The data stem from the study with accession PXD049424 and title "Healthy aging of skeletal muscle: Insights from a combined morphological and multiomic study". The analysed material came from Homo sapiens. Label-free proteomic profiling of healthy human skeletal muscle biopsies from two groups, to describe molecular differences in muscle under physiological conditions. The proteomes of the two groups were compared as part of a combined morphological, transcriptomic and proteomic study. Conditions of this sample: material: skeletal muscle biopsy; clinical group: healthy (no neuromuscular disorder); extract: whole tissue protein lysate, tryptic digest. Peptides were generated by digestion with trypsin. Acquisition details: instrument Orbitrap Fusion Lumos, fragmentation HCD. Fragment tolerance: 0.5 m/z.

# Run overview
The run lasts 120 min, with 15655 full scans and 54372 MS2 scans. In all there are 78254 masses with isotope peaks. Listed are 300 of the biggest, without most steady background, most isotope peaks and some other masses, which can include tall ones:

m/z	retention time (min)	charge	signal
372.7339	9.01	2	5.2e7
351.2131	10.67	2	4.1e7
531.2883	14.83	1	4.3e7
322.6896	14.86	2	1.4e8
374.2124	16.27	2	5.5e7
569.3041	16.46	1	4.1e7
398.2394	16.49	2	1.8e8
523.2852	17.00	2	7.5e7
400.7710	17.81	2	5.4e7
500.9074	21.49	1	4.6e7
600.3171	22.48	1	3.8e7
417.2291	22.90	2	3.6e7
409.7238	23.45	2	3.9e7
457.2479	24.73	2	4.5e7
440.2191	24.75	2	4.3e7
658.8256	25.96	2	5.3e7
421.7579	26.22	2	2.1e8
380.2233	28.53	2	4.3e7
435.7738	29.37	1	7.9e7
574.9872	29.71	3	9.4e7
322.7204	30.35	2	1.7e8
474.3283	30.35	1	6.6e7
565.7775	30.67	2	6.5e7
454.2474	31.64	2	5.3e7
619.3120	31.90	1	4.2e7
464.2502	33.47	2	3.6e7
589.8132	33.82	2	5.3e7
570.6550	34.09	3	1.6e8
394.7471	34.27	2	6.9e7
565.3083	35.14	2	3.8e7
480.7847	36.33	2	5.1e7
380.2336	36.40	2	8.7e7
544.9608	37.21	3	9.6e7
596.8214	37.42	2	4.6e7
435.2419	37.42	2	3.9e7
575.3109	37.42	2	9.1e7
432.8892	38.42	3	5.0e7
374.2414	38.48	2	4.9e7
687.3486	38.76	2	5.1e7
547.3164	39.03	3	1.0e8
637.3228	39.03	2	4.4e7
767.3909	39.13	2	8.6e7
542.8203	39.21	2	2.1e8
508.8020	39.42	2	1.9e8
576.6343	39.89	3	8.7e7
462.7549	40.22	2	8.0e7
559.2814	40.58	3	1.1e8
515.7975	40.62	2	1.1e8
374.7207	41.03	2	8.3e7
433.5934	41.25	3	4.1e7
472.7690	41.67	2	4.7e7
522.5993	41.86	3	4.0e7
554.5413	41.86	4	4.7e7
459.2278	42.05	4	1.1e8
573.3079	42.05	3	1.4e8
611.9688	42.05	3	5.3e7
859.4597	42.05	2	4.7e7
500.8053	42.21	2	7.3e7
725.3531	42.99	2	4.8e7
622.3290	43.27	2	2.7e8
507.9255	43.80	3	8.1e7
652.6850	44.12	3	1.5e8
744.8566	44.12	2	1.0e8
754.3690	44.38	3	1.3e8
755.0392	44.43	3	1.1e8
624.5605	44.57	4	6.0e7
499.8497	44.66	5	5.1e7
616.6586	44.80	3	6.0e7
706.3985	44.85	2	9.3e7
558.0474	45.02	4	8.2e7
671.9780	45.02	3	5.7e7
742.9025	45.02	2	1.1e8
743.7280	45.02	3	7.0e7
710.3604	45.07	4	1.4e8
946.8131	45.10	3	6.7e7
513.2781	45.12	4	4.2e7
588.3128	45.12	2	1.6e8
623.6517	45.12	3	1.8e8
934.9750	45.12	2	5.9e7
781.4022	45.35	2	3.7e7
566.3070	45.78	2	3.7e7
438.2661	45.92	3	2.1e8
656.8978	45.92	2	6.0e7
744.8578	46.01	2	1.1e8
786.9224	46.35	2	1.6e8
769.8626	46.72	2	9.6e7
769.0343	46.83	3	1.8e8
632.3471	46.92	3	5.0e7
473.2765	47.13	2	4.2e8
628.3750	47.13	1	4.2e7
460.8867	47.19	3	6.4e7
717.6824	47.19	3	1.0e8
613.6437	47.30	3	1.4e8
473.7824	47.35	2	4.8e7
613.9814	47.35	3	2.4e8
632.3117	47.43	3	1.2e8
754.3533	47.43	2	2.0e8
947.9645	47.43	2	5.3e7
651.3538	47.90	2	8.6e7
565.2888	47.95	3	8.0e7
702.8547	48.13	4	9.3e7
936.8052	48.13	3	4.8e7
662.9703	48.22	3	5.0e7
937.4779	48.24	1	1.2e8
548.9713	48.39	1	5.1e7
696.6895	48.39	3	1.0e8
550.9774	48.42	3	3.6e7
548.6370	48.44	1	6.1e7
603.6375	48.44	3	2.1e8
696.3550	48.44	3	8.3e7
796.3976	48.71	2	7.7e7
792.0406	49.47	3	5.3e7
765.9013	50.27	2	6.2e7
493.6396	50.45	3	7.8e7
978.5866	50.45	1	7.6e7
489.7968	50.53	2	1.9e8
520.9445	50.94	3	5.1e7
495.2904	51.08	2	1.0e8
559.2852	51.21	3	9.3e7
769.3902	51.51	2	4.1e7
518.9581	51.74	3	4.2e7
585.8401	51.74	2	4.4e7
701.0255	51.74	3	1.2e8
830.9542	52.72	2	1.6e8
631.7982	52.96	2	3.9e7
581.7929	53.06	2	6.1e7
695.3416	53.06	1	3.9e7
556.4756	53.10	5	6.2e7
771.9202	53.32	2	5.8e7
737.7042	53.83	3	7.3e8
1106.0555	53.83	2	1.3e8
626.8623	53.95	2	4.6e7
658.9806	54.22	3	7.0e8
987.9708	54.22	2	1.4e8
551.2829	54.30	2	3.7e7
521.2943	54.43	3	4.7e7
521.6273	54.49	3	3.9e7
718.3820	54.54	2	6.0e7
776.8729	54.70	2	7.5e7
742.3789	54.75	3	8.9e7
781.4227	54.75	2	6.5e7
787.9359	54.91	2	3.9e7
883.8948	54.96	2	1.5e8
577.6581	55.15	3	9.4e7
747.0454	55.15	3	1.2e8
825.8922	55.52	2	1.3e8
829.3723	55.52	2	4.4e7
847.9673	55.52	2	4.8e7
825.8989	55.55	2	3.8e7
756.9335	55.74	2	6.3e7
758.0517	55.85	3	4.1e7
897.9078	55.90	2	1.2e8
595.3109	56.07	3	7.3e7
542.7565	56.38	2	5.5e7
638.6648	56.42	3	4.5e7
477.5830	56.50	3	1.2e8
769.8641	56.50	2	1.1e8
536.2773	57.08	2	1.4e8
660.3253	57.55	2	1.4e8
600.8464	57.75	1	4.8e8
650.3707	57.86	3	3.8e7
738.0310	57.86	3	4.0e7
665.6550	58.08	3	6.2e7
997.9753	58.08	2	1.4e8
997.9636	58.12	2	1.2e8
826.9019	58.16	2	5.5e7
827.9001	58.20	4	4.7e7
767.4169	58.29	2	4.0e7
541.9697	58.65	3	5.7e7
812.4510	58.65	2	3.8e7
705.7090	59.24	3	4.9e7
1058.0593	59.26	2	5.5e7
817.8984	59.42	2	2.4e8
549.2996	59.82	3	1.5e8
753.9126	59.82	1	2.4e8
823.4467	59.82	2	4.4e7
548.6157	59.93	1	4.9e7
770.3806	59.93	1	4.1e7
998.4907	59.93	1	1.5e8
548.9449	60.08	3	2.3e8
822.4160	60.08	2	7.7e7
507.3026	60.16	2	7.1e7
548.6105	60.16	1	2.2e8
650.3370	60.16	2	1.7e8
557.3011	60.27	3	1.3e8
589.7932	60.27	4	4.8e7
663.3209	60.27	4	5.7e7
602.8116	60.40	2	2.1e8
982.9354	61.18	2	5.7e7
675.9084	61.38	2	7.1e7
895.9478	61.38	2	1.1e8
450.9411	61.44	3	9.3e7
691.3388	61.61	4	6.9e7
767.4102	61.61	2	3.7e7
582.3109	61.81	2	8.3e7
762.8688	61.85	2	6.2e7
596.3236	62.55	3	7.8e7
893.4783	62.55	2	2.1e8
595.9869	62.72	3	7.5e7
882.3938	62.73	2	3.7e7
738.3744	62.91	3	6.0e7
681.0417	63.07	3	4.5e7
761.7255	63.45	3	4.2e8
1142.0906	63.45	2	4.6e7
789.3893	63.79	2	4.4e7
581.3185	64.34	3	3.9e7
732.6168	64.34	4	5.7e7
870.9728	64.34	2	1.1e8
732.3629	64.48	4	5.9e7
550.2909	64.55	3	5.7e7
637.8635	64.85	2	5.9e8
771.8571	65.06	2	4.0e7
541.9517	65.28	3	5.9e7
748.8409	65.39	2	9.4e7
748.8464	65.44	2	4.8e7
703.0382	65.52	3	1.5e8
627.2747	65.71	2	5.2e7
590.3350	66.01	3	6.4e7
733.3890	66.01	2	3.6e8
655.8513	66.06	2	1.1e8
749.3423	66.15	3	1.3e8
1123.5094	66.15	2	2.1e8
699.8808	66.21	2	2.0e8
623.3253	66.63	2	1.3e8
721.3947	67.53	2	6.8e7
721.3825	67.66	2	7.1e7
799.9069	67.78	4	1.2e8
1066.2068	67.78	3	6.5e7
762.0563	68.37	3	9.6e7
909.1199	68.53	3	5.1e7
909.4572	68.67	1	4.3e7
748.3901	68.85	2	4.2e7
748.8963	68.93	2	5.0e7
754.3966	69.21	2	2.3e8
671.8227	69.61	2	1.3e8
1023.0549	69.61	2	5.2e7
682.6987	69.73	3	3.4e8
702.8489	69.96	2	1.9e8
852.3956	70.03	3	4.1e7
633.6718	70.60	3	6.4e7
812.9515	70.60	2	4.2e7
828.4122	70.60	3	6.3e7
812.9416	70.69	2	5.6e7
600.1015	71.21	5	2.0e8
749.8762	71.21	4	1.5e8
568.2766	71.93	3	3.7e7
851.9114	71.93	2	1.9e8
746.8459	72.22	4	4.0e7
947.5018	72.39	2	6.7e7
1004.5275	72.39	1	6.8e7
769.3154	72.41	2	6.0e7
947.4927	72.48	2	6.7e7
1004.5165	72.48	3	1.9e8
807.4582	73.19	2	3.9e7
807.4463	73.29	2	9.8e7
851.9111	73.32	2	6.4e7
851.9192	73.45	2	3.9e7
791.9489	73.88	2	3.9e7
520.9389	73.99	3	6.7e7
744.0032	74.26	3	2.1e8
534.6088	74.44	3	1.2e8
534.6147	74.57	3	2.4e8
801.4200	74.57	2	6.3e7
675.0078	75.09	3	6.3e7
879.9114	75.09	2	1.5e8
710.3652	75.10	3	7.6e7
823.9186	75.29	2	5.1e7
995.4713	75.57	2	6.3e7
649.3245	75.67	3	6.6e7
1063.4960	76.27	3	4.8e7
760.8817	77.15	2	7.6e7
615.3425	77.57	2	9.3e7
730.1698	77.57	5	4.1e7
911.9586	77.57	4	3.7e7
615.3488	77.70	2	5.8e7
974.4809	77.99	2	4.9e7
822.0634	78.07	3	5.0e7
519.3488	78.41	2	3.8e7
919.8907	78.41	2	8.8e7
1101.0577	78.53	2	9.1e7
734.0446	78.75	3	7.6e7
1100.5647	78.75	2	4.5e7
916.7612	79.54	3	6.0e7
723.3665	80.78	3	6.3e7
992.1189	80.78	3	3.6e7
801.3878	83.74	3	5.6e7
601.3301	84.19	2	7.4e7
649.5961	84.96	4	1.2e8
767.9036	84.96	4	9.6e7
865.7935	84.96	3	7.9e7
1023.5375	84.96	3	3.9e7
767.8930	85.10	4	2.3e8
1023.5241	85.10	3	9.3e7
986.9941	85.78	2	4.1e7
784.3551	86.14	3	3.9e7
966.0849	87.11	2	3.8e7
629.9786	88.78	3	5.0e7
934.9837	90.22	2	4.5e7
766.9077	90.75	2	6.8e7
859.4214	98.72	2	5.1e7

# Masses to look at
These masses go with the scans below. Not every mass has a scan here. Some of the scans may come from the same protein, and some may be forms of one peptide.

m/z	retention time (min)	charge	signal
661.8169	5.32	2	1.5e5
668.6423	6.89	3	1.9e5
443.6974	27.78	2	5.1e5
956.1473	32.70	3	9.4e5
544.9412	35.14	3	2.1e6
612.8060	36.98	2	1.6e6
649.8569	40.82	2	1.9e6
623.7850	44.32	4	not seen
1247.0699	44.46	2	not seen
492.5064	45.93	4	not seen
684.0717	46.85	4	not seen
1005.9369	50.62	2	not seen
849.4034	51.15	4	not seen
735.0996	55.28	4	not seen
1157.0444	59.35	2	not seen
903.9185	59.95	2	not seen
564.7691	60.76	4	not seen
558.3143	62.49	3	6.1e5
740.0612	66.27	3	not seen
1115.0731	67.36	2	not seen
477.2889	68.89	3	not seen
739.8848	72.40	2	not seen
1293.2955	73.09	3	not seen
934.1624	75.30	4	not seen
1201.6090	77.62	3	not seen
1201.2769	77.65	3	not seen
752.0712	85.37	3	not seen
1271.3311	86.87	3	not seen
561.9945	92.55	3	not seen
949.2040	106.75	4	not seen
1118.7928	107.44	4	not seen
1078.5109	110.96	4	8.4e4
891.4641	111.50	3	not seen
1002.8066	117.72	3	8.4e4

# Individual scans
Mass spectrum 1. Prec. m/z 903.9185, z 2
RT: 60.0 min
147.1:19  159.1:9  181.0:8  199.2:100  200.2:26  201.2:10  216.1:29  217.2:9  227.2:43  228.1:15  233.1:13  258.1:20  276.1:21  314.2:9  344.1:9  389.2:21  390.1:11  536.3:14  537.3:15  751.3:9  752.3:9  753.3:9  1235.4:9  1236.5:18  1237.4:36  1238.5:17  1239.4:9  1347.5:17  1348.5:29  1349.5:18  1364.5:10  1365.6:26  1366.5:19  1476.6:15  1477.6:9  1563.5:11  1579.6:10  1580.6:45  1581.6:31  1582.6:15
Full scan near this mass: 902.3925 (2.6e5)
Peak labels:
- y1, 147.1
- y2, 276.1
- y3, 389.2
- y4, 536.3
- y7, 753.3
- y11, 1237.4
- y12, 1365.6
- y14, 1580.6
- b2, 227.2
- b3, 314.2
- y2-H2O, 258.1
- y12-H2O, 1347.5
- y12-NH3, 1348.5
- y13-NH3, 1476.6
- y14-NH3, 1563.5
- a2, 199.2
- y11 13C, 1238.5
- y12-NH3 13C, 1349.5
- y12 13C, 1366.5
- y13-NH3 13C, 1477.6
- y14 13C, 1581.6
Peptide call: LLSQQCSYMGGCFLEK (0.99)
Source protein: Sarcalumenin (SRL, Q86TD4)

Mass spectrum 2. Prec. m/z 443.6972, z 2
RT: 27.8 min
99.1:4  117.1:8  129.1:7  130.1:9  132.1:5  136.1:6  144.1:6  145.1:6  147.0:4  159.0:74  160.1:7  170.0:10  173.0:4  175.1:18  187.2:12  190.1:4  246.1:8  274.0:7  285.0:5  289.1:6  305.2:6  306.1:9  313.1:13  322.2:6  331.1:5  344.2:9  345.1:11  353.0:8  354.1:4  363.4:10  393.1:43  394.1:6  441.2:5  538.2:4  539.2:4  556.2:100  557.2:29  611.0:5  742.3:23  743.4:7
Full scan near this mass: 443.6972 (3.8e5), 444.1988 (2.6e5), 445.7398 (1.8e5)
Peak labels:
- y1, 175.1
- y2, 306.1
- y3, 393.1
- y4, 556.2
- y5, 742.3
- b2, 145.1
- b3, 331.1
- y2-NH3, 289.1
- y4-H2O, 538.2
- y4-NH3, 539.2
- b3-H2O, 313.1
- a2, 117.1
- immonium Y, 136.1
- immonium W, 159.0
- y3 13C, 394.1
- y4 13C, 557.2
- y5 13C, 743.4
Peptide call: GSWYSMR (0.90)
Source protein: Fibrinogen beta chain (FGB, P02675)

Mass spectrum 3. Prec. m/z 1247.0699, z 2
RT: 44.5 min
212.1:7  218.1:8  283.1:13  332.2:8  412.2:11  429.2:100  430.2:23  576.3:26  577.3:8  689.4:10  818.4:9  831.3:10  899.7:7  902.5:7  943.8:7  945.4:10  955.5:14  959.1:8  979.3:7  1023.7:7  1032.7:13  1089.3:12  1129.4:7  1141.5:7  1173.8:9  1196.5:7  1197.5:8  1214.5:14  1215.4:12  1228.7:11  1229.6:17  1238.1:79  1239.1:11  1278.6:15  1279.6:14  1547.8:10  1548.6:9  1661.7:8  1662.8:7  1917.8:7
Peak labels:
- y2, 218.1
- y3, 332.2
- y4, 429.2
- y5, 576.3
- y6, 689.4
- y7, 818.4
- y8, 955.5
- y9, 1141.5
- y10, 1278.6
- y13, 1547.8
- y14, 1661.7
- y15^2+, 899.7
- y16^2+, 943.8
- y17^2+, 979.3
- y19^2+, 1089.3
- b7, 831.3
- b8, 945.4
- b11, 1214.5
- b15^2+, 902.5
- b16^2+, 959.1
- b17^2+, 1032.7
- y4-NH3, 412.2
- b11-H2O, 1196.5
- b11-NH3, 1197.5
- y4 13C, 430.2
- y5 13C, 577.3
- b11 13C, 1215.4
- y10 13C, 1279.6
- y13 13C, 1548.6
- y14 13C, 1662.8
Peptide call: EWGYASHNGPDHWHELFPNAK picked at isotope +1 (0.98)
Source protein: Carbonic anhydrase 3 (CA3, P07451)

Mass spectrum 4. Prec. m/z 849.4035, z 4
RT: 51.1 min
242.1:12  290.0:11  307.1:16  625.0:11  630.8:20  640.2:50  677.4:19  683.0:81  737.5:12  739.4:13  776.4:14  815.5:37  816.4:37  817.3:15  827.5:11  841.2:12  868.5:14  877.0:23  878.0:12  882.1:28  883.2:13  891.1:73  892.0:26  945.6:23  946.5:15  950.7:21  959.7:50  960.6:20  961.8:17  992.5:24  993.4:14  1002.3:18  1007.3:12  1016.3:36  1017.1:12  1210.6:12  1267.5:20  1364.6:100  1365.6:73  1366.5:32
Peak labels:
- y2, 307.1
- y5, 677.4
- y6, 776.4
- y8, 992.5
- y10, 1210.6
- y11, 1267.5
- y12, 1364.6
- y12^2+, 683.0
- y13^2+, 739.4
- b12^2+, 737.5
- b15^2+, 891.1
- b16^2+, 959.7
- b16^3+, 640.2
- b17^2+, 1016.3
- b15-H2O^2+, 882.1
- b16-H2O^2+, 950.7
- b17-H2O^2+, 1007.3
- y8 13C, 993.4
- y12 13C, 1365.6
Peptide call: EAEKQNYLAEHC[+57.0215]PPLHIPGSMSEVQELC[+57.0215]K (0.90)
Source protein: Troponin I, fast skeletal muscle (TNNI2, P48788)

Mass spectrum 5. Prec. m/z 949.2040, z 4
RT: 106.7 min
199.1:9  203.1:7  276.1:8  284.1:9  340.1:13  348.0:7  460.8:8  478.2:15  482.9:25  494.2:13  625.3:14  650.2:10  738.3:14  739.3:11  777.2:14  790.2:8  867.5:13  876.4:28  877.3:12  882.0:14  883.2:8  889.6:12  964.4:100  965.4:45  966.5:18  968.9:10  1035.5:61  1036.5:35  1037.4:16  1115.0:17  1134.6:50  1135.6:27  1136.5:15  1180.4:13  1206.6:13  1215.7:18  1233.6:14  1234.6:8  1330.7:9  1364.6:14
Peak labels:
- y2, 276.1
- y4, 478.2
- y5, 625.3
- y6, 738.3
- y7, 867.5
- y8, 964.4
- y8^2+, 482.9
- y9, 1035.5
- y10, 1134.6
- y11, 1233.6
- y12, 1364.6
- b2, 203.1
- b5, 494.2
- b20^2+, 1180.4
- b23^2+, 1330.7
- b3-H2O, 348.0
- b7-H2O, 650.2
- b21-H2O^2+, 1206.6
- b21^2+ or y11-H2O, 1215.7
- y8 13C, 965.4
- y9 13C, 1036.5
- y10 13C, 1135.6
- y11 13C, 1234.6
Peptide call: DSYGASSPWC[+57.0215]DYQLRPNFTIAMVVAPELFTTEK (0.90)
Source protein: Glycogen debranching enzyme (AGL, P35573)

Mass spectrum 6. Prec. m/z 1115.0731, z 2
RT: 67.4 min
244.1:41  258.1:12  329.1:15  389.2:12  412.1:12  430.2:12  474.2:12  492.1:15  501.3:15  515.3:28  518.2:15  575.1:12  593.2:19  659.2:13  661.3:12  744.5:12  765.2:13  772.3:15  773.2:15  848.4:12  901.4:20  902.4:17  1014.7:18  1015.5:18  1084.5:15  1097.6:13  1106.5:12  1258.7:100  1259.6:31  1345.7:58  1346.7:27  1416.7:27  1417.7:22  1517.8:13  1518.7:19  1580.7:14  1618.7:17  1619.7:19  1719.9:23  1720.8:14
Peak labels:
- y2, 244.1
- y5, 515.3
- y8, 772.3
- y9, 901.4
- y10, 1014.7
- y12, 1258.7
- y13, 1345.7
- y14, 1416.7
- y15, 1517.8
- y16, 1618.7
- y17, 1719.9
- b4-H2O, 329.1
- b5-H2O, 492.1
- b6-H2O, 593.2
- y12 13C, 1259.6
- y13 13C, 1346.7
- y14 13C, 1417.7
- y16 13C, 1619.7
- y17 13C, 1720.8
Peptide call: GTSTYTTTASPFLEGTVSLAPK (0.99)
Source protein: Nascent polypeptide-associated complex subunit alpha, muscle-specific form (NACA, E9PAV3)

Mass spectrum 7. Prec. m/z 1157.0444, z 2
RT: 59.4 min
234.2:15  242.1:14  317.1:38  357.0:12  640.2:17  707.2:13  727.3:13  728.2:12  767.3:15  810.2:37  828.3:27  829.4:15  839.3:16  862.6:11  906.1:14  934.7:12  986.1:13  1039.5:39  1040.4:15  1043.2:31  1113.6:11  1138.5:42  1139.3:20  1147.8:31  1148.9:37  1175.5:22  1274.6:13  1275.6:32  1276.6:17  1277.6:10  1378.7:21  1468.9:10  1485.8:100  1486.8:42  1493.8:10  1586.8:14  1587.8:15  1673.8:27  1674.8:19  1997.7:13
Peak labels:
- y3, 317.1
- y7, 839.3
- y9, 1039.5
- y10, 1138.5
- y11, 1275.6
- y13, 1485.8
- y14, 1586.8
- y15, 1673.8
- y16^2+, 906.1
- y17^2+, 986.1
- y18^2+, 1043.2
- b5, 640.2
- b6, 727.3
- b7, 828.3
- b10, 1175.5
- b11, 1274.6
- b7-H2O, 810.2
- parent-H2O^2+, 1147.8
- parent-NH3^2+, 1148.9
- b7 13C, 829.4
- y9 13C, 1040.4
- y11 13C, 1276.6
- y13 13C, 1486.8
- y14 13C, 1587.8
- y15 13C, 1674.8
Peptide call: LDNC[+57.0215]HSTPLHVAEYMLDAAR (0.99)
Source protein: Glycogen debranching enzyme (AGL, P35573)

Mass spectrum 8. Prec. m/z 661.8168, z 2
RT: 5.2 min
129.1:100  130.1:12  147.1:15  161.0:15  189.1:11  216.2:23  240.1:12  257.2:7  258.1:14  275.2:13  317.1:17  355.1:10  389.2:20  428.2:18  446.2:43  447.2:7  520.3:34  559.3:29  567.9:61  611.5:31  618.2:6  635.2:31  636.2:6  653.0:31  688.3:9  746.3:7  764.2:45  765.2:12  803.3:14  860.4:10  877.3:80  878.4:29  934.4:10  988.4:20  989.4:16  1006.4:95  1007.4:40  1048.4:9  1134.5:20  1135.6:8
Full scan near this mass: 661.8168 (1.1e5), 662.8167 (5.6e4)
Peak labels:
- y1, 147.1
- y2, 275.2
- y3, 389.2
- y4, 520.3
- y5, 635.2
- y6, 764.2
- y7, 877.3
- y8, 1006.4
- y9, 1134.5
- y9^2+, 567.9
- y10^2+, 611.5
- b2, 189.1
- b3, 317.1
- b4, 446.2
- b5, 559.3
- b6, 688.3
- b7, 803.3
- b8, 934.4
- b9, 1048.4
- y1-H2O, 129.1
- y2-H2O, 257.2
- y2-NH3, 258.1
- y5-NH3, 618.2
- y6-H2O, 746.3
- y7-NH3, 860.4
- y8-H2O, 988.4
- b4-H2O, 428.2
- a2, 161.0
- parent-H2O^2+, 653.0
- b4 13C, 447.2
- y5 13C, 636.2
- y6 13C, 765.2
- y7 13C, 878.4
- y8 13C, 1007.4
- y9 13C, 1135.6
Peptide call: TSKELEDMNQK (0.99)
Source protein: Troponin I, fast skeletal muscle (TNNI2, P48788)

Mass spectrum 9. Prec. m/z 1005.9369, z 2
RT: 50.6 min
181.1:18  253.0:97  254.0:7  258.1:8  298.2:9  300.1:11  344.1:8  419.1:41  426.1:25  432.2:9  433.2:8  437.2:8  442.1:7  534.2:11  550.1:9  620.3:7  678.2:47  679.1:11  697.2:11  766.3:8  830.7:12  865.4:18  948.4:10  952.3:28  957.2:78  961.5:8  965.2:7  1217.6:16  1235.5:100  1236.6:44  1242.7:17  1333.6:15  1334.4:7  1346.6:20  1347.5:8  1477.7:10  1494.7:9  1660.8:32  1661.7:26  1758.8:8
Peak labels:
- y5, 419.1
- y6, 534.2
- y7, 697.2
- y12, 1333.6
- y16, 1758.8
- b2, 253.0
- b4, 437.2
- b5, 550.1
- b6, 678.2
- b8, 961.5
- b12, 1477.7
- y4-H2O, 344.1
- y8-H3PO4, 766.3
- y9-H3PO4, 865.4
- y10-H3PO4, 952.3
- y12-H3PO4, 1235.5
- y16-H3PO4, 1660.8
- b13-H3PO4, 1494.7
- parent-H3PO4^2+, 957.2
- b6 13C, 679.1
- y12 13C, 1334.4
Peptide call: HDPSLQPWSVS[+79.9663]YDGGSAK (0.75); HDPSLQPWS[+79.9663]VSYDGGSAK (0.20)
The site of the modification is ambiguous.
Source protein: Carbonic anhydrase 3 (CA3, P07451)

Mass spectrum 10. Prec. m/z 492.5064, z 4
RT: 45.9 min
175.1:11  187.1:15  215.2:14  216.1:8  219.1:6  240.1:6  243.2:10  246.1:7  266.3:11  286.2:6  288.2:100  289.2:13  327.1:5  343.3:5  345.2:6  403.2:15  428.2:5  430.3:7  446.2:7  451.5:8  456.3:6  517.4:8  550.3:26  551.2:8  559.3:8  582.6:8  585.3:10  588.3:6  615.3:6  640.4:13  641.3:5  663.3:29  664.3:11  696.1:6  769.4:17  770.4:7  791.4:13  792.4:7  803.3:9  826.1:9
Compared with scan 8, the neutral mass is about 644.38 Da heavier. Recurring here: scan 8's b4, b5 and b7. Shifted by that mass: that scan's y1 to 791.4 (y6 here).
Peak labels:
- y1, 175.1
- y2, 288.2
- y3, 403.2
- y4, 550.3
- y5, 663.3
- y6, 791.4
- y8^2+, 517.4
- y10^2+, 640.4
- y13^2+, 826.1
- b4, 446.2
- b5, 559.3
- b7, 803.3
- b4-H2O, 428.2
- y4 13C, 551.2
- y5 13C, 664.3
- y6 13C, 792.4
Peptide call: TSKELEDMNQKLFDLR (0.90)
Source protein: Troponin I, fast skeletal muscle (TNNI2, P48788)

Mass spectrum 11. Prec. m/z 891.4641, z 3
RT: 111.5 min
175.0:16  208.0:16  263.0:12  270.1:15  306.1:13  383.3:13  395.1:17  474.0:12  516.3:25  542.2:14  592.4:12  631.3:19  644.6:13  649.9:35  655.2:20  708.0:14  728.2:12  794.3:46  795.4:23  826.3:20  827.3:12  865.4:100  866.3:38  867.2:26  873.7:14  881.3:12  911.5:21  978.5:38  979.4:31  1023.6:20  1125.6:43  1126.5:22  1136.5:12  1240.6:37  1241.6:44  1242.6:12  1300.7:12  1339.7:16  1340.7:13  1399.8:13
Peak labels:
- y1, 175.0
- y4, 516.3
- y5, 631.3
- y7, 865.4
- y8, 978.5
- y9, 1125.6
- y10, 1240.6
- y11, 1339.7
- b2-H2O, 208.0
- b3-NH3, 395.1
- b4-NH3, 542.2
- b5-NH3, 655.2
- b7-H2O, 826.3
- b12-H2O^2+, 708.0
- y6 or y13^2+, 794.3
- b7-H2O 13C, 827.3
- y7 13C, 866.3
- y9 13C, 1126.5
- y11 13C, 1340.7
Peptide call: QPWFLGDKITFVDFIAYDVLER (0.90)
Source protein: Glutathione S-transferase Mu 2 (GSTM2, P28161)

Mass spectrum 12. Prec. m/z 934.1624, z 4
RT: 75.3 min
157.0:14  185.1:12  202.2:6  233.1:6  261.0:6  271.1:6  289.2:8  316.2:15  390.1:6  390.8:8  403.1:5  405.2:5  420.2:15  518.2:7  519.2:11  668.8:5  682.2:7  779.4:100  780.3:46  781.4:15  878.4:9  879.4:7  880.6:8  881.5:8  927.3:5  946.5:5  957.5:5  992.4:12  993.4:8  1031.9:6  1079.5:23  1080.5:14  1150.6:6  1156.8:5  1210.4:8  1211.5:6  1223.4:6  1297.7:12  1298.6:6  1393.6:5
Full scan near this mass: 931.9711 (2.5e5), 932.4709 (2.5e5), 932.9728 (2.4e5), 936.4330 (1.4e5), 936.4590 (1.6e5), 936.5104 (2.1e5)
Peak labels:
- y2, 289.2
- y3, 420.2
- y4, 519.2
- y5, 682.2
- y6, 779.4
- y6^2+, 390.1
- y7, 878.4
- y8, 992.4
- y9, 1079.5
- y11, 1297.7
- b2, 185.1
- b3, 316.2
- b5, 518.2
- b17^2+, 946.5
- b19^2+, 1031.9
- y2-H2O, 271.1
- y3-NH3, 403.1
- y1-H2O or a2, 157.0
- y6 13C, 780.3
- y8 13C, 993.4
- y9 13C, 1080.5
- y11 13C, 1298.6
Peptide call: AIMMASQSLMC[+57.0215]GHQDVMVAGGMESMSNVPYVMNR picked at isotope +1 (0.65); AIMMASQSLMC[+57.0215]GHQ[+0.9840]DVMVAGGMESMSNVPYVMNR (0.05); AIMMASQ[+0.9840]SLMC[+57.0215]GHQDVMVAGGMESMSNVPYVMNR (0.05); AIMMASQSLMC[+57.0215]GHQDVMVAGGMESMSN[+0.9840]VPYVMNR (0.05)
Source protein: Acetyl-CoA acetyltransferase, mitochondrial (ACAT1, P24752)

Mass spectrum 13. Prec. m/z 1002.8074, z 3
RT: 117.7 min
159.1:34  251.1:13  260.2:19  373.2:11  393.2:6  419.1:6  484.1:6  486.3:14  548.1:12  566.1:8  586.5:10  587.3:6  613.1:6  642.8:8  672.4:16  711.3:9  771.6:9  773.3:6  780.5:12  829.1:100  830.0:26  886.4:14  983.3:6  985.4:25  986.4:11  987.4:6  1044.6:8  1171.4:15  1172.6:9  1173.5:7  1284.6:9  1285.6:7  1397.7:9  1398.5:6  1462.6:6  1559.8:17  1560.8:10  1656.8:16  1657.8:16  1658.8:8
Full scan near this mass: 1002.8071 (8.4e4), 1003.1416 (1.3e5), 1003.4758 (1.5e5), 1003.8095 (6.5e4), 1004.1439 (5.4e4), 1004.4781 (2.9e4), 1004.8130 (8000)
Peak labels:
- y2, 260.2
- y3, 373.2
- y4, 486.3
- y5, 672.4
- y8, 1044.6
- y11, 1462.6
- y12, 1559.8
- y12^2+, 780.5
- y13, 1656.8
- y13^2+, 829.1
- b4, 566.1
- b13^2+, 773.3
- y10-H2O, 1284.6
- y10-H2O^2+, 642.8
- b4-H2O, 548.1
- b5-H2O, 711.3
- b8-H2O, 983.3
- a2, 251.1
- a7, 886.4
- y6 or y12-H2O^2+, 771.6
- immonium W, 159.1
- y10-H2O 13C, 1285.6
- y12 13C, 1560.8
- y13 13C, 1657.8
Peptide call: DYWTYQGSFTTPPC[+57.0215]EEC[+57.0215]IVWLLLK (0.90)
Source protein: Carbonic anhydrase 3 (CA3, P07451)

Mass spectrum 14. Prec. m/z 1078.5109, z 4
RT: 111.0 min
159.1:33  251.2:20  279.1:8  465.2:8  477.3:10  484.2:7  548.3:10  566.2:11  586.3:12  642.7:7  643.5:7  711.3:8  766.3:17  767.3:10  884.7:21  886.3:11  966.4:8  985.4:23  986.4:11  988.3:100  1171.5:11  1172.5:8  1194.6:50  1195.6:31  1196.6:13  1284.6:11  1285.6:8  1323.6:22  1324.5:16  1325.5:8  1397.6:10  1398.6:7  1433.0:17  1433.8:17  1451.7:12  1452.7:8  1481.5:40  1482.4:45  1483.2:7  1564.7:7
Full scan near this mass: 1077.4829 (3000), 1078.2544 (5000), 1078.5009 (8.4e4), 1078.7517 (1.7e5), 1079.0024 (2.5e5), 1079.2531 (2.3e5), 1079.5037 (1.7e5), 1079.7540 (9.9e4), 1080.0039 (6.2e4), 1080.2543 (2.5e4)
Compared with scan 13, this peptide measures about 1304.61 Da heavier. Recurring here: scan 13's b4. Moved by the same mass, divided by the ion's charge: scan 13's y2 to 1564.7 (y14 here), y12^2+ to 1433.0 (y24^2+ here), y13^2+ to 1481.5 (y25^2+ here).
Peak labels:
- y4, 477.3
- y7, 766.3
- y9, 966.4
- y11, 1194.6
- y12, 1323.6
- y13, 1451.7
- y14, 1564.7
- y24^2+, 1433.0
- y25^2+, 1481.5
- b2, 279.1
- b3, 465.2
- b4, 566.2
- b4-H2O, 548.3
- b5-H2O, 711.3
- a2, 251.2
- a7, 886.3
- immonium W, 159.1
- y7 13C, 767.3
- y11 13C, 1195.6
- y12 13C, 1324.5
- y13 13C, 1452.7
Peptide call: DYWTYQGSFTTPPC[+57.0215]EEC[+57.0215]IVWLLLKEPMTVSSDQMAK (0.90)
Source protein: Carbonic anhydrase 3 (CA3, P07451)

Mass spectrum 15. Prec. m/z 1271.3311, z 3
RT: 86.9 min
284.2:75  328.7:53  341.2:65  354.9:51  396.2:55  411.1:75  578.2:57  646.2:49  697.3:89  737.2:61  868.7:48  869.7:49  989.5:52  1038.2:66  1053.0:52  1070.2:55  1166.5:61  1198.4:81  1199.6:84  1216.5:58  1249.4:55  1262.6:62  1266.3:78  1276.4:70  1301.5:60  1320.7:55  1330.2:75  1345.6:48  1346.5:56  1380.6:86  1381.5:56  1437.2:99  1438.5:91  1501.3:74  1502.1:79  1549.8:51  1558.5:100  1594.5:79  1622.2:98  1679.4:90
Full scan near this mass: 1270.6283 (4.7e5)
Peak labels:
- y9, 989.5
- y12, 1216.5
- y13, 1345.6
- y21^2+, 1166.5
- y23^2+, 1266.3
- y24^2+, 1330.2
- y25^2+, 1380.6
- y26^2+, 1437.2
- y27^2+, 1501.3
- y29^2+, 1622.2
- y30^2+, 1679.4
- b3, 284.2
- b7, 697.3
Peptide call: IIGAVDQIQLTQAQLEERQAEMEGAVQSIQGELSK picked at isotope +1 (0.90)
Source protein: Caveolae-associated protein 1 (CAVIN1, Q6NZI2)

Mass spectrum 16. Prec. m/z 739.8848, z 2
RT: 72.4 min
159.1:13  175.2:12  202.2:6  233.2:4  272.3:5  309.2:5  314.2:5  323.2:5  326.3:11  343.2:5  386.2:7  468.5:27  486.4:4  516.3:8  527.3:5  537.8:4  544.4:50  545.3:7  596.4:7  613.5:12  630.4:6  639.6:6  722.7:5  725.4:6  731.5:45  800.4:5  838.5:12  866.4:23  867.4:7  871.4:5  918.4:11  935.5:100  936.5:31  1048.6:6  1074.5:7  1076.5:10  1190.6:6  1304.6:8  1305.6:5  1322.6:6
Peak labels:
- y1, 175.2
- y5, 613.5
- y7, 838.5
- y8, 935.5
- y8^2+, 468.5
- y10^2+, 639.6
- b2, 202.2
- b4, 544.4
- b7, 866.4
- b9, 1076.5
- b10, 1190.6
- b11, 1304.6
- y2-NH3, 272.3
- y3-NH3, 386.2
- y5-NH3, 596.4
- y8-NH3, 918.4
- y9-NH3, 1074.5
- b4-NH3, 527.3
- a9, 1048.6
- immonium W, 159.1
- b4 13C, 545.3
- b7 13C, 867.4
- y8 13C, 936.5
- b11 13C, 1305.6
Peptide call: SNWRPPQPINNR (0.99)
Source protein: Carbonic anhydrase 3 (CA3, P07451)

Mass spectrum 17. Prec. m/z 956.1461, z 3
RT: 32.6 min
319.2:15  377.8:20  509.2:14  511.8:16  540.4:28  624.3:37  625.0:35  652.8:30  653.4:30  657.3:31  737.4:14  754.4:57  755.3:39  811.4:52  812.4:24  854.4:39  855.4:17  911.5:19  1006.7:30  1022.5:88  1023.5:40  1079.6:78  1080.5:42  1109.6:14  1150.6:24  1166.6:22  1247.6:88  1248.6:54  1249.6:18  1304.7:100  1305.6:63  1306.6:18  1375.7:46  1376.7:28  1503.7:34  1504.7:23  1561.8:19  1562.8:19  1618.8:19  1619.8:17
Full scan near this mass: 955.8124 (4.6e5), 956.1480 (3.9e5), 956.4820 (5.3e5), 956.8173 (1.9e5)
Peak labels:
- y7, 811.4
- y13, 1247.6
- y13^2+, 624.3
- y17, 1561.8
- y22^2+, 1006.7
- b14^2+, 653.4
- y7 13C, 812.4
- y13 13C, 1248.6
- y17 13C, 1562.8
Peptide call: LQPLTSGSAGPAQPGSVAGAGPGPTEGFTEK (0.50)
Source protein: Zinc finger SWIM domain-containing protein 8 (ZSWIM8, A7E2V4), if the peptide is right

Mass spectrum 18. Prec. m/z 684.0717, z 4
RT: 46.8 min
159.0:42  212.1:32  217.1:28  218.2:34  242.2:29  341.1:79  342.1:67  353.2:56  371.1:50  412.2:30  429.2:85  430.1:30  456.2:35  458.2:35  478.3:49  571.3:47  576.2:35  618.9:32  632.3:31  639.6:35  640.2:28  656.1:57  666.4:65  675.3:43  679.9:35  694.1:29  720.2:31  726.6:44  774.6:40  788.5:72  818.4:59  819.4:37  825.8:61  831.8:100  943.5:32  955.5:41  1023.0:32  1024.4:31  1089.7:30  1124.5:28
Peak labels:
- y2, 218.2
- y4, 429.2
- y5, 576.2
- y7, 818.4
- y8, 955.5
- y8^2+, 478.3
- y9^2+, 571.3
- y10^2+, 640.2
- y13^2+, 774.6
- y14^2+, 831.8
- y16^2+, 943.5
- y19^3+, 726.6
- b2, 242.2
- b3, 371.1
- b17^2+, 1023.0
- y4-NH3, 412.2
- y9-NH3, 1124.5
- immonium W, 159.0
- y4 13C, 430.1
- y7 13C, 819.4
Peptide call: [+42.0106]-AKEWGYASHNGPDHWHELFPNAK (0.98)
Source protein: Carbonic anhydrase 3 (CA3, P07451)

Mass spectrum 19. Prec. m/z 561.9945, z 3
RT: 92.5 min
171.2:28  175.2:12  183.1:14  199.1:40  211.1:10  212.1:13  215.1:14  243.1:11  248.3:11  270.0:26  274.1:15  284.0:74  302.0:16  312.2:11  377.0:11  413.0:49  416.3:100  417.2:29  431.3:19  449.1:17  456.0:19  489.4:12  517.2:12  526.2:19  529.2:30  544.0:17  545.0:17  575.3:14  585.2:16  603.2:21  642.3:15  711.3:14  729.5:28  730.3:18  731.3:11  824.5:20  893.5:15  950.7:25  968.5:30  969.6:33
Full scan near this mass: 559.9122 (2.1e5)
Peak labels:
- y2, 248.3
- y4, 416.3
- y5, 529.2
- y6, 642.3
- y7, 711.3
- y8, 824.5
- y8^2+, 413.0
- y10, 968.5
- b2, 199.1
- b3, 312.2
- b6, 603.2
- b6-H2O, 585.2
- a2, 171.2
- a3, 284.0
- a6, 575.3
- y3-NH3 or b6^2+, 302.0
- b5 or y9^2+, 456.0
- y4 13C, 417.2
Peptide call: TPIGSFLGSLS[-18.0106]LLPATK (0.45); TPIGSFLGS[-18.0106]LSLLPATK (0.40)
The site of the modification is ambiguous.
Source protein: Acetyl-CoA acetyltransferase, mitochondrial (ACAT1, P24752)

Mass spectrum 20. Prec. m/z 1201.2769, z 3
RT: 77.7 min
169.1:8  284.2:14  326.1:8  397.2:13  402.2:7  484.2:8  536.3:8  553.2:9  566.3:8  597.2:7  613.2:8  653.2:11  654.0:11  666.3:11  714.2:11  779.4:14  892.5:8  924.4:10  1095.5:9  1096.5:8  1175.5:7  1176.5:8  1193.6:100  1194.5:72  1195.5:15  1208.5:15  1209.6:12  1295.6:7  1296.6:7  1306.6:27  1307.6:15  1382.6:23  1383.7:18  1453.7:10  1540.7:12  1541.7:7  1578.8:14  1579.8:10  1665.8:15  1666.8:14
Peak labels:
- y5, 566.3
- y6, 653.2
- y9^2+, 484.2
- y11, 1193.6
- y11^2+, 597.2
- y12, 1306.6
- y13, 1453.7
- y14, 1540.7
- b7, 613.2
- b8, 714.2
- b10, 924.4
- b12, 1095.5
- b13, 1208.5
- b14, 1295.6
- b15, 1382.6
- b17, 1578.8
- b18, 1665.8
- y4-NH3, 402.2
- y11-H2O, 1175.5
- y11-NH3, 1176.5
- b2-NH3, 169.1
- b4-H2O, 326.1
- b9-H2O^2+, 397.2
- y11 13C, 1194.5
- b13 13C, 1209.6
- b14 13C, 1296.6
- y12 13C, 1307.6
- b15 13C, 1383.7
- y14 13C, 1541.7
- b17 13C, 1579.8
- b18 13C, 1666.8
Peptide call: KGSAGPDTPIGNLSSPVSPVEASFLPENSLSFQGSK (0.90)
Source protein: Nascent polypeptide-associated complex subunit alpha, muscle-specific form (NACA, E9PAV3)

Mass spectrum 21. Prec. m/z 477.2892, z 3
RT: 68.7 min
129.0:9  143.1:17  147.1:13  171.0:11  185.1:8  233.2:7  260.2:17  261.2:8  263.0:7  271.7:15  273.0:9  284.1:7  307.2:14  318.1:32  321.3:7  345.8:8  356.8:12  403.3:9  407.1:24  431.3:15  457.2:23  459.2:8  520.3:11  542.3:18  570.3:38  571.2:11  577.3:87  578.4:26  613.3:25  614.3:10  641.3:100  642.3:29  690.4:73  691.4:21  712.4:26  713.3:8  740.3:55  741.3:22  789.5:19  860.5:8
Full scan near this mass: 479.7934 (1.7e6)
Peak labels:
- y1, 147.1
- y2, 260.2
- y3, 407.1
- y4, 520.3
- y5, 577.3
- y6, 690.4
- y6^2+, 345.8
- y7, 789.5
- y8, 860.5
- y8^2+, 431.3
- b2^2+, 143.1
- b4, 457.2
- b5, 570.3
- b6, 641.3
- b6^2+, 321.3
- b7, 740.3
- y1-H2O, 129.0
- a5, 542.3
- b5 13C, 571.2
- y5 13C, 578.4
- y6 13C, 691.4
- b7 13C, 741.3
Peptide call: QRDGIAVIGIFLK (0.95)
Source protein: Carbonic anhydrase 3 (CA3, P07451)

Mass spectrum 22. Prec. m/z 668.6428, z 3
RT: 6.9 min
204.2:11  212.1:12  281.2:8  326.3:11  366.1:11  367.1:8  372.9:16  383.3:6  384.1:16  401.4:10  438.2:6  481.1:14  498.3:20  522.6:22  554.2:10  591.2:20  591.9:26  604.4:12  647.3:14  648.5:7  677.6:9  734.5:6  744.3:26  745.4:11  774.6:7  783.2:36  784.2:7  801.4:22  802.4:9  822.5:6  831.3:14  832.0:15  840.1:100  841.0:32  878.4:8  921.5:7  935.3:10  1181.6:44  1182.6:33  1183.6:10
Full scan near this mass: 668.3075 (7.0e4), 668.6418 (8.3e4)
Peak labels: none made
Peptide call: unidentified

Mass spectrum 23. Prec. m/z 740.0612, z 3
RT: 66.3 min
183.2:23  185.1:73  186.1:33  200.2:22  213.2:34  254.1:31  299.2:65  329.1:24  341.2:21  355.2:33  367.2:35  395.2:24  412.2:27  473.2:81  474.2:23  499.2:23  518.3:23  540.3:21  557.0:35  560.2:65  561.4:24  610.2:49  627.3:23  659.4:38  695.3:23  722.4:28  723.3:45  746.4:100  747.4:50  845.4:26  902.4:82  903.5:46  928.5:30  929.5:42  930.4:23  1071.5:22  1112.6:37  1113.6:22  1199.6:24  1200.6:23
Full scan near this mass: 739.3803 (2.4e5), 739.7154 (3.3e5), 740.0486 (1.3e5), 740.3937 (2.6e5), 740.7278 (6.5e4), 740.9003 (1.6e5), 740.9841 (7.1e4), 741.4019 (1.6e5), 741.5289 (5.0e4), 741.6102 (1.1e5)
Peak labels:
- y4, 473.2
- y5, 560.2
- y6, 659.4
- y7, 746.4
- y8, 845.4
- y9, 902.4
- y11, 1112.6
- y11^2+, 557.0
- y12, 1199.6
- b5-H2O, 518.3
- y4 13C, 474.2
- y5 13C, 561.4
- y7 13C, 747.4
- y9 13C, 903.5
- y11 13C, 1113.6
- y12 13C, 1200.6
Peptide call: GTLTYLADSPSPLGVSVSPQTK (0.90)
Source protein: Nascent polypeptide-associated complex subunit alpha, muscle-specific form (NACA, E9PAV3)

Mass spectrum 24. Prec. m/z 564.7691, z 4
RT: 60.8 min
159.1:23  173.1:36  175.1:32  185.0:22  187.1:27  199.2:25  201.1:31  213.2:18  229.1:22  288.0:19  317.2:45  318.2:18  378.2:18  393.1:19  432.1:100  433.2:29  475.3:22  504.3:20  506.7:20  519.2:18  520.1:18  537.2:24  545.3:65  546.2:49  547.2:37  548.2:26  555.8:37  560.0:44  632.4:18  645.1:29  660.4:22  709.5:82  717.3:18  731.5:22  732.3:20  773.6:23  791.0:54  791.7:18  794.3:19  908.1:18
Peak labels:
- y1, 175.1
- y3, 317.2
- y3^2+, 159.1
- y4, 432.1
- y5, 545.3
- y14^2+, 794.3
- b2, 229.1
- b10^2+, 560.0
- b12^2+, 645.1
- b13^2+, 709.5
- b14^2+, 791.0
- a2, 201.1
- y4 13C, 433.2
Peptide call: LDNCHSTPLHVAEYMLDAAR (0.99)
Source protein: Glycogen debranching enzyme (AGL, P35573)

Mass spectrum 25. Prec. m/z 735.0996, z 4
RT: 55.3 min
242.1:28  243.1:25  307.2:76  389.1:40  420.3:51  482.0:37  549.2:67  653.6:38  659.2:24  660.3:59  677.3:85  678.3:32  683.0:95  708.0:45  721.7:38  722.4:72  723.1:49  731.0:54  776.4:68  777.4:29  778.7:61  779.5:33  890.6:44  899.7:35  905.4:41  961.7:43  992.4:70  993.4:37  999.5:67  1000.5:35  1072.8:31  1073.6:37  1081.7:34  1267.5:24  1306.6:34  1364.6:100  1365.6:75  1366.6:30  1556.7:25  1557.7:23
Compared with scan 4, the neutral mass is about 457.22 Da lighter. Shared peaks include that scan's y2, y5, y6, y8, y11, y12 and y12^2+.
Peak labels:
- y2, 307.2
- y3, 420.3
- y4, 549.2
- y5, 677.3
- y6, 776.4
- y7, 905.4
- y8, 992.4
- y11, 1267.5
- y12, 1364.6
- y12^2+, 683.0
- y17^2+, 961.7
- b19^2+, 1081.7
- y5-H2O, 659.2
- y5-NH3, 660.3
- b11-NH3, 1306.6
- b13-NH3, 1556.7
- b3-NH3 or y6^2+, 389.1
- y5 13C, 678.3
- y6 13C, 777.4
- y8 13C, 993.4
- y12 13C, 1365.6
- b13-NH3 13C, 1557.7
Peptide call: QNYLAEHC[+57.0215]PPLHIPGSMSEVQELC[+57.0215]K (0.99)
Source protein: Troponin I, fast skeletal muscle (TNNI2, P48788)

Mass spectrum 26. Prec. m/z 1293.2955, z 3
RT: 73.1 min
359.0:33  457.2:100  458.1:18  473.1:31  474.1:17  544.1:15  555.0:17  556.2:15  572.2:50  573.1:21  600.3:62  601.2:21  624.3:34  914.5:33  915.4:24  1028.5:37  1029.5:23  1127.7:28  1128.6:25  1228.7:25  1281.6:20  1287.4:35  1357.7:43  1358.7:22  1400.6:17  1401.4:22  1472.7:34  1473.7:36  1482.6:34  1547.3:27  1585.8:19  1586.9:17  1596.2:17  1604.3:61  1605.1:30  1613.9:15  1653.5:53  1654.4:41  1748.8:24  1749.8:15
Peak labels:
- y5, 600.3
- y8, 914.5
- y9, 1028.5
- y10, 1127.7
- y11, 1228.7
- y12, 1357.7
- y13, 1472.7
- y14, 1585.8
- y15, 1748.8
- y24^2+, 1401.4
- y26^2+, 1547.3
- y27^2+, 1604.3
- y28^2+, 1653.5
- b3, 359.0
- b4, 473.1
- b5, 572.2
- b25-H2O^2+ or y25-H2O^2+, 1473.7
- b25^2+ or y25^2+, 1482.6
- parent-H2O^3+, 1287.4
- b5 13C, 573.1
- y5 13C, 601.2
- y8 13C, 915.4
- y9 13C, 1029.5
- y12 13C, 1358.7
- y14 13C, 1586.9
- y15 13C, 1749.8
Peptide call: DNENVVNEYSSELEKHQ[+0.9840]LYIDETVNSNIPTNLR (0.25); DNENVVNEYSSELEKHQLYIDETVNSN[+0.9840]IPTNLR (0.20); DNENVVNEYSSELEKHQLYIDETVN[+0.9840]SNIPTNLR (0.10); DNENVVNEYSSELEKHQLYIDETVNSNIPTN[+0.9840]LR (0.05)
The site of the modification is ambiguous.
Source protein: Fibrinogen beta chain (FGB, P02675), if the peptide is right

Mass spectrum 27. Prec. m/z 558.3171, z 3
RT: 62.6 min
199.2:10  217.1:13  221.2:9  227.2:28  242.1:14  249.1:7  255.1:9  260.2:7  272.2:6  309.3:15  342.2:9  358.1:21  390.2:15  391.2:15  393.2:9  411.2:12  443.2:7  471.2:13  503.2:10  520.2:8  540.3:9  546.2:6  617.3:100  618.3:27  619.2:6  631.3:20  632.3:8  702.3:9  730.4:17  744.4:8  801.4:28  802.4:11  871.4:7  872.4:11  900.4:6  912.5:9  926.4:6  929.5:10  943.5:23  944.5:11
Peak labels:
- y2, 260.2
- y3, 391.2
- y4, 520.2
- y5, 617.3
- y5^2+, 309.3
- y6, 730.4
- y7, 801.4
- y8, 929.5
- b2, 242.1
- b5, 631.3
- b6, 744.4
- b7, 872.4
- b8, 943.5
- y4-NH3, 503.2
- y8-NH3, 912.5
- b8-NH3, 926.4
- y5 13C, 618.3
- b5 13C, 632.3
- y7 13C, 802.4
- b8 13C, 944.5
Peptide call: LKPEYLQALPEMLK (0.99)
Source protein: Glutathione S-transferase Mu 2 (GSTM2, P28161)

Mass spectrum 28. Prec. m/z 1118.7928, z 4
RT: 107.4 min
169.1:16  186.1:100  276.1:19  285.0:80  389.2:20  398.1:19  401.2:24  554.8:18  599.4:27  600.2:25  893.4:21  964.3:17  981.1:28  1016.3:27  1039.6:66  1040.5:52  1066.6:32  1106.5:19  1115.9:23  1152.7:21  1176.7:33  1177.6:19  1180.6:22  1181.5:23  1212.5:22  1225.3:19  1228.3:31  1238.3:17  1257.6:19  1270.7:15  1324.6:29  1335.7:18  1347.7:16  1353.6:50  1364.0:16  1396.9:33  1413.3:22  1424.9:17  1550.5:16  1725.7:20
Peak labels:
- y2, 276.1
- y3, 389.2
- y5, 599.4
- y9, 1039.6
- y10, 1176.7
- y14, 1725.7
- y19^2+, 1115.9
- y20^2+, 1180.6
- y36^3+, 1396.9
- b2, 186.1
- b3, 285.0
- b10, 1016.3
- y21-H2O^2+, 1228.3
- b2-NH3, 169.1
- b4-H2O, 398.1
- b22-H2O^2+, 1212.5
- y9 13C, 1040.5
- y10 13C, 1177.6
Peptide call: GQVMSSLAELEDDFKEGYLETVAAYYEEQHPELTPLLEK (0.90)
Source protein: Interleukin-32 (IL32, P24001)

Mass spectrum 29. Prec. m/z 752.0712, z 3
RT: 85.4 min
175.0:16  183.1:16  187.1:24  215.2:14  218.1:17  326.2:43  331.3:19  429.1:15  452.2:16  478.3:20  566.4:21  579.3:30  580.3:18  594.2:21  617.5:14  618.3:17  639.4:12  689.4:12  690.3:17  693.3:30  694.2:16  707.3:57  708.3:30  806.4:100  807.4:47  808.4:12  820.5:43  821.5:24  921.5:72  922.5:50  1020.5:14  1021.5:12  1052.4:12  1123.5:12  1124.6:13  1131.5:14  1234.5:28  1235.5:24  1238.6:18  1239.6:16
Peak labels:
- y2, 218.1
- y3, 331.3
- y4, 478.3
- y5, 579.3
- y6, 707.3
- y7, 820.5
- y8, 921.5
- y9, 1020.5
- y10, 1123.5
- y11, 1238.6
- b6, 594.2
- b7, 693.3
- b8, 806.4
- b9^2+, 452.2
- b11, 1131.5
- b11^2+, 566.4
- b12, 1234.5
- b12^2+, 618.3
- y6-H2O, 689.4
- y6-NH3, 690.3
- a5, 429.1
- b7 13C, 694.2
- y6 13C, 708.3
- b8 13C, 807.4
- y7 13C, 821.5
- y8 13C, 922.5
- b12 13C, 1235.5
- y11 13C, 1239.6
Peptide call: VGADNHVLPLDCVTLQTFLAK (0.99)
Source protein: Glycogen debranching enzyme (AGL, P35573)

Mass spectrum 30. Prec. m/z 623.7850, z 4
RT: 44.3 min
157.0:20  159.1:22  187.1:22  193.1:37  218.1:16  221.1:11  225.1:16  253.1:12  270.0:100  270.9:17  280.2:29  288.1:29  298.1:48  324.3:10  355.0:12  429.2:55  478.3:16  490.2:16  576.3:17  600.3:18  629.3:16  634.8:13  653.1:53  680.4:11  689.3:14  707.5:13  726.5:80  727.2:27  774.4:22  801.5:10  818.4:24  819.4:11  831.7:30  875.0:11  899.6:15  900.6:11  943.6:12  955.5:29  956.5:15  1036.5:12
Against scan 18, the neutral mass is about 241.15 Da lighter. Recurring here: scan 18's y5, y7, y8, y8^2+, y13^2+, y14^2+, y16^2+ and y19^3+.
Peak labels:
- y2, 218.1
- y4, 429.2
- y5, 576.3
- y6, 689.3
- y7, 818.4
- y8, 955.5
- y8^2+, 478.3
- y13^2+, 774.4
- y14^2+, 831.7
- y15^3+, 600.3
- y16^2+, 943.6
- y16^3+, 629.3
- y17^3+, 653.1
- y18^3+, 707.5
- y19^3+, 726.5
- y7-NH3, 801.5
- b2-H2O, 298.1
- b3-H2O, 355.0
- a2, 288.1
- immonium W, 159.1
- y7 13C, 819.4
- y8 13C, 956.5
Peptide call: EWGYASHNGPDHWHELFPNAK (0.99)
Source protein: Carbonic anhydrase 3 (CA3, P07451)

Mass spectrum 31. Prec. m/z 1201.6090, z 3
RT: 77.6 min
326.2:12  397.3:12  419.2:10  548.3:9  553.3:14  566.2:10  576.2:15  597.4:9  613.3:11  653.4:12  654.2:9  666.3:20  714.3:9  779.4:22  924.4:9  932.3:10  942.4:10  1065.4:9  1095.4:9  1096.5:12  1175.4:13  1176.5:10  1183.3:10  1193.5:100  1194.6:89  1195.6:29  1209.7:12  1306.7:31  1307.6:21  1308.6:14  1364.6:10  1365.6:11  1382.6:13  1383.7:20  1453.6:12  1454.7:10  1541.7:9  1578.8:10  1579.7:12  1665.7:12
Peak labels:
- y4, 419.2
- y5, 566.2
- y6, 653.4
- y10, 1096.5
- y11, 1193.5
- y11^2+, 597.4
- y12, 1306.7
- y13, 1453.6
- b7, 613.3
- b8, 714.3
- b10, 924.4
- b12, 1095.4
- b15, 1382.6
- b17, 1578.8
- b4-H2O, 326.2
- b15-H2O, 1364.6
- b15-NH3, 1365.6
- y5-H2O or b12^2+, 548.3
- b18 or y33^2+, 1665.7
- y11 13C, 1194.6
- y12 13C, 1307.6
- y13 13C, 1454.7
- b17 13C, 1579.7
Peptide call: KGSAGPDTPIGNLSSPVSPVEASFLPENSLSFQGSK picked at isotope +1 (0.70); KGSAGPDTPIGNLSSPVSPVEASFLPEN[+0.9840]SLSFQGSK (0.10)
Source protein: Nascent polypeptide-associated complex subunit alpha, muscle-specific form (NACA, E9PAV3)

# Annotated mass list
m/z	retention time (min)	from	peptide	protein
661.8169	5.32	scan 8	TSKELEDMNQK	TNNI2
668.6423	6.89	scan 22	unlabelled	-
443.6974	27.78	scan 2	GSWYSMR	FGB
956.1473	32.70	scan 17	LQPLTSGSAGPAQPGSVAGAGPGPTEGFTEK (only a guess)	ZSWIM8, if the peptide is right
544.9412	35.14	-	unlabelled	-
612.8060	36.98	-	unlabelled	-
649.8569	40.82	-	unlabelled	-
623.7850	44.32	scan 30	EWGYASHNGPDHWHELFPNAK	CA3
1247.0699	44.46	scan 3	EWGYASHNGPDHWHELFPNAK picked at isotope +1	CA3
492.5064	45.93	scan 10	TSKELEDMNQKLFDLR	TNNI2
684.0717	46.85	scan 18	[+42.0106]-AKEWGYASHNGPDHWHELFPNAK	CA3
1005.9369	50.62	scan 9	HDPSLQPWSVS[+79.9663]YDGGSAK (site uncertain)	CA3
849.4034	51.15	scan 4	EAEKQNYLAEHC[+57.0215]PPLHIPGSMSEVQELC[+57.0215]K	TNNI2
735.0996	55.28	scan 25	QNYLAEHC[+57.0215]PPLHIPGSMSEVQELC[+57.0215]K	TNNI2
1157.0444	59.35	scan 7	LDNC[+57.0215]HSTPLHVAEYMLDAAR	AGL
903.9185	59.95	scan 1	LLSQQCSYMGGCFLEK	SRL
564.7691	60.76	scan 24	LDNCHSTPLHVAEYMLDAAR	AGL
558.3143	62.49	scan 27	LKPEYLQALPEMLK	GSTM2
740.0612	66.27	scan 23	GTLTYLADSPSPLGVSVSPQTK	NACA
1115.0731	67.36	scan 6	GTSTYTTTASPFLEGTVSLAPK	NACA
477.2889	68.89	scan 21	QRDGIAVIGIFLK	CA3
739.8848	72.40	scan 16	SNWRPPQPINNR	CA3
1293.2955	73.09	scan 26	DNENVVNEYSSELEKHQ[+0.9840]LYIDETVNSNIPTNLR (only a guess)	FGB, if the peptide is right
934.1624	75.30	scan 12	AIMMASQSLMC[+57.0215]GHQDVMVAGGMESMSNVPYVMNR picked at isotope +1 (modification uncertain)	ACAT1
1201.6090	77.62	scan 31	KGSAGPDTPIGNLSSPVSPVEASFLPENSLSFQGSK picked at isotope +1 (modification uncertain)	NACA
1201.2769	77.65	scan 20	KGSAGPDTPIGNLSSPVSPVEASFLPENSLSFQGSK	NACA
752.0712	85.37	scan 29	VGADNHVLPLDCVTLQTFLAK	AGL
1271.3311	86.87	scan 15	IIGAVDQIQLTQAQLEERQAEMEGAVQSIQGELSK picked at isotope +1	CAVIN1
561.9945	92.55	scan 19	TPIGSFLGSLS[-18.0106]LLPATK (site uncertain)	ACAT1
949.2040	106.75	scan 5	DSYGASSPWC[+57.0215]DYQLRPNFTIAMVVAPELFTTEK	AGL
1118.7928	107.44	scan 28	GQVMSSLAELEDDFKEGYLETVAAYYEEQHPELTPLLEK	IL32
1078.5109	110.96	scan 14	DYWTYQGSFTTPPC[+57.0215]EEC[+57.0215]IVWLLLKEPMTVSSDQMAK	CA3
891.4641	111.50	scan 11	QPWFLGDKITFVDFIAYDVLER	GSTM2
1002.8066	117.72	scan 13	DYWTYQGSFTTPPC[+57.0215]EEC[+57.0215]IVWLLLK	CA3

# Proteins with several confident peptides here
- Scans 3, 9, 13, 14, 16, 18, 21 and 30: 7 peptides of Carbonic anhydrase 3 (CA3, P07451). These scans cover residues 2-24, 40-57, 136-148, 189-224 and 242-253 of its 260 residues.
- Scans 4, 8, 10 and 25: 4 peptides of Troponin I, fast skeletal muscle (TNNI2, P48788). These scans cover residues 38-66 and 89-104 of its 182 residues.
- Scans 5, 7, 24 and 29: 3 peptides of Glycogen debranching enzyme (AGL, P35573). These scans cover residues 115-135, 525-544 and 1364-1396 of its 1532 residues.
- Scans 6, 20, 23 and 31: 3 peptides of Nascent polypeptide-associated complex subunit alpha, muscle-specific form (NACA, E9PAV3). These scans cover residues 665-686, 785-806 and 812-847 of its 2078 residues.
- Scans 11 and 27: 2 peptides of Glutathione S-transferase Mu 2 (GSTM2, P28161). These scans cover residues 123-136 and 145-166 of its 218 residues.
- Scans 12 and 19: 2 peptides of Acetyl-CoA acetyltransferase, mitochondrial (ACAT1, P24752). These scans cover residues 50-66 and 132-165 of its 427 residues.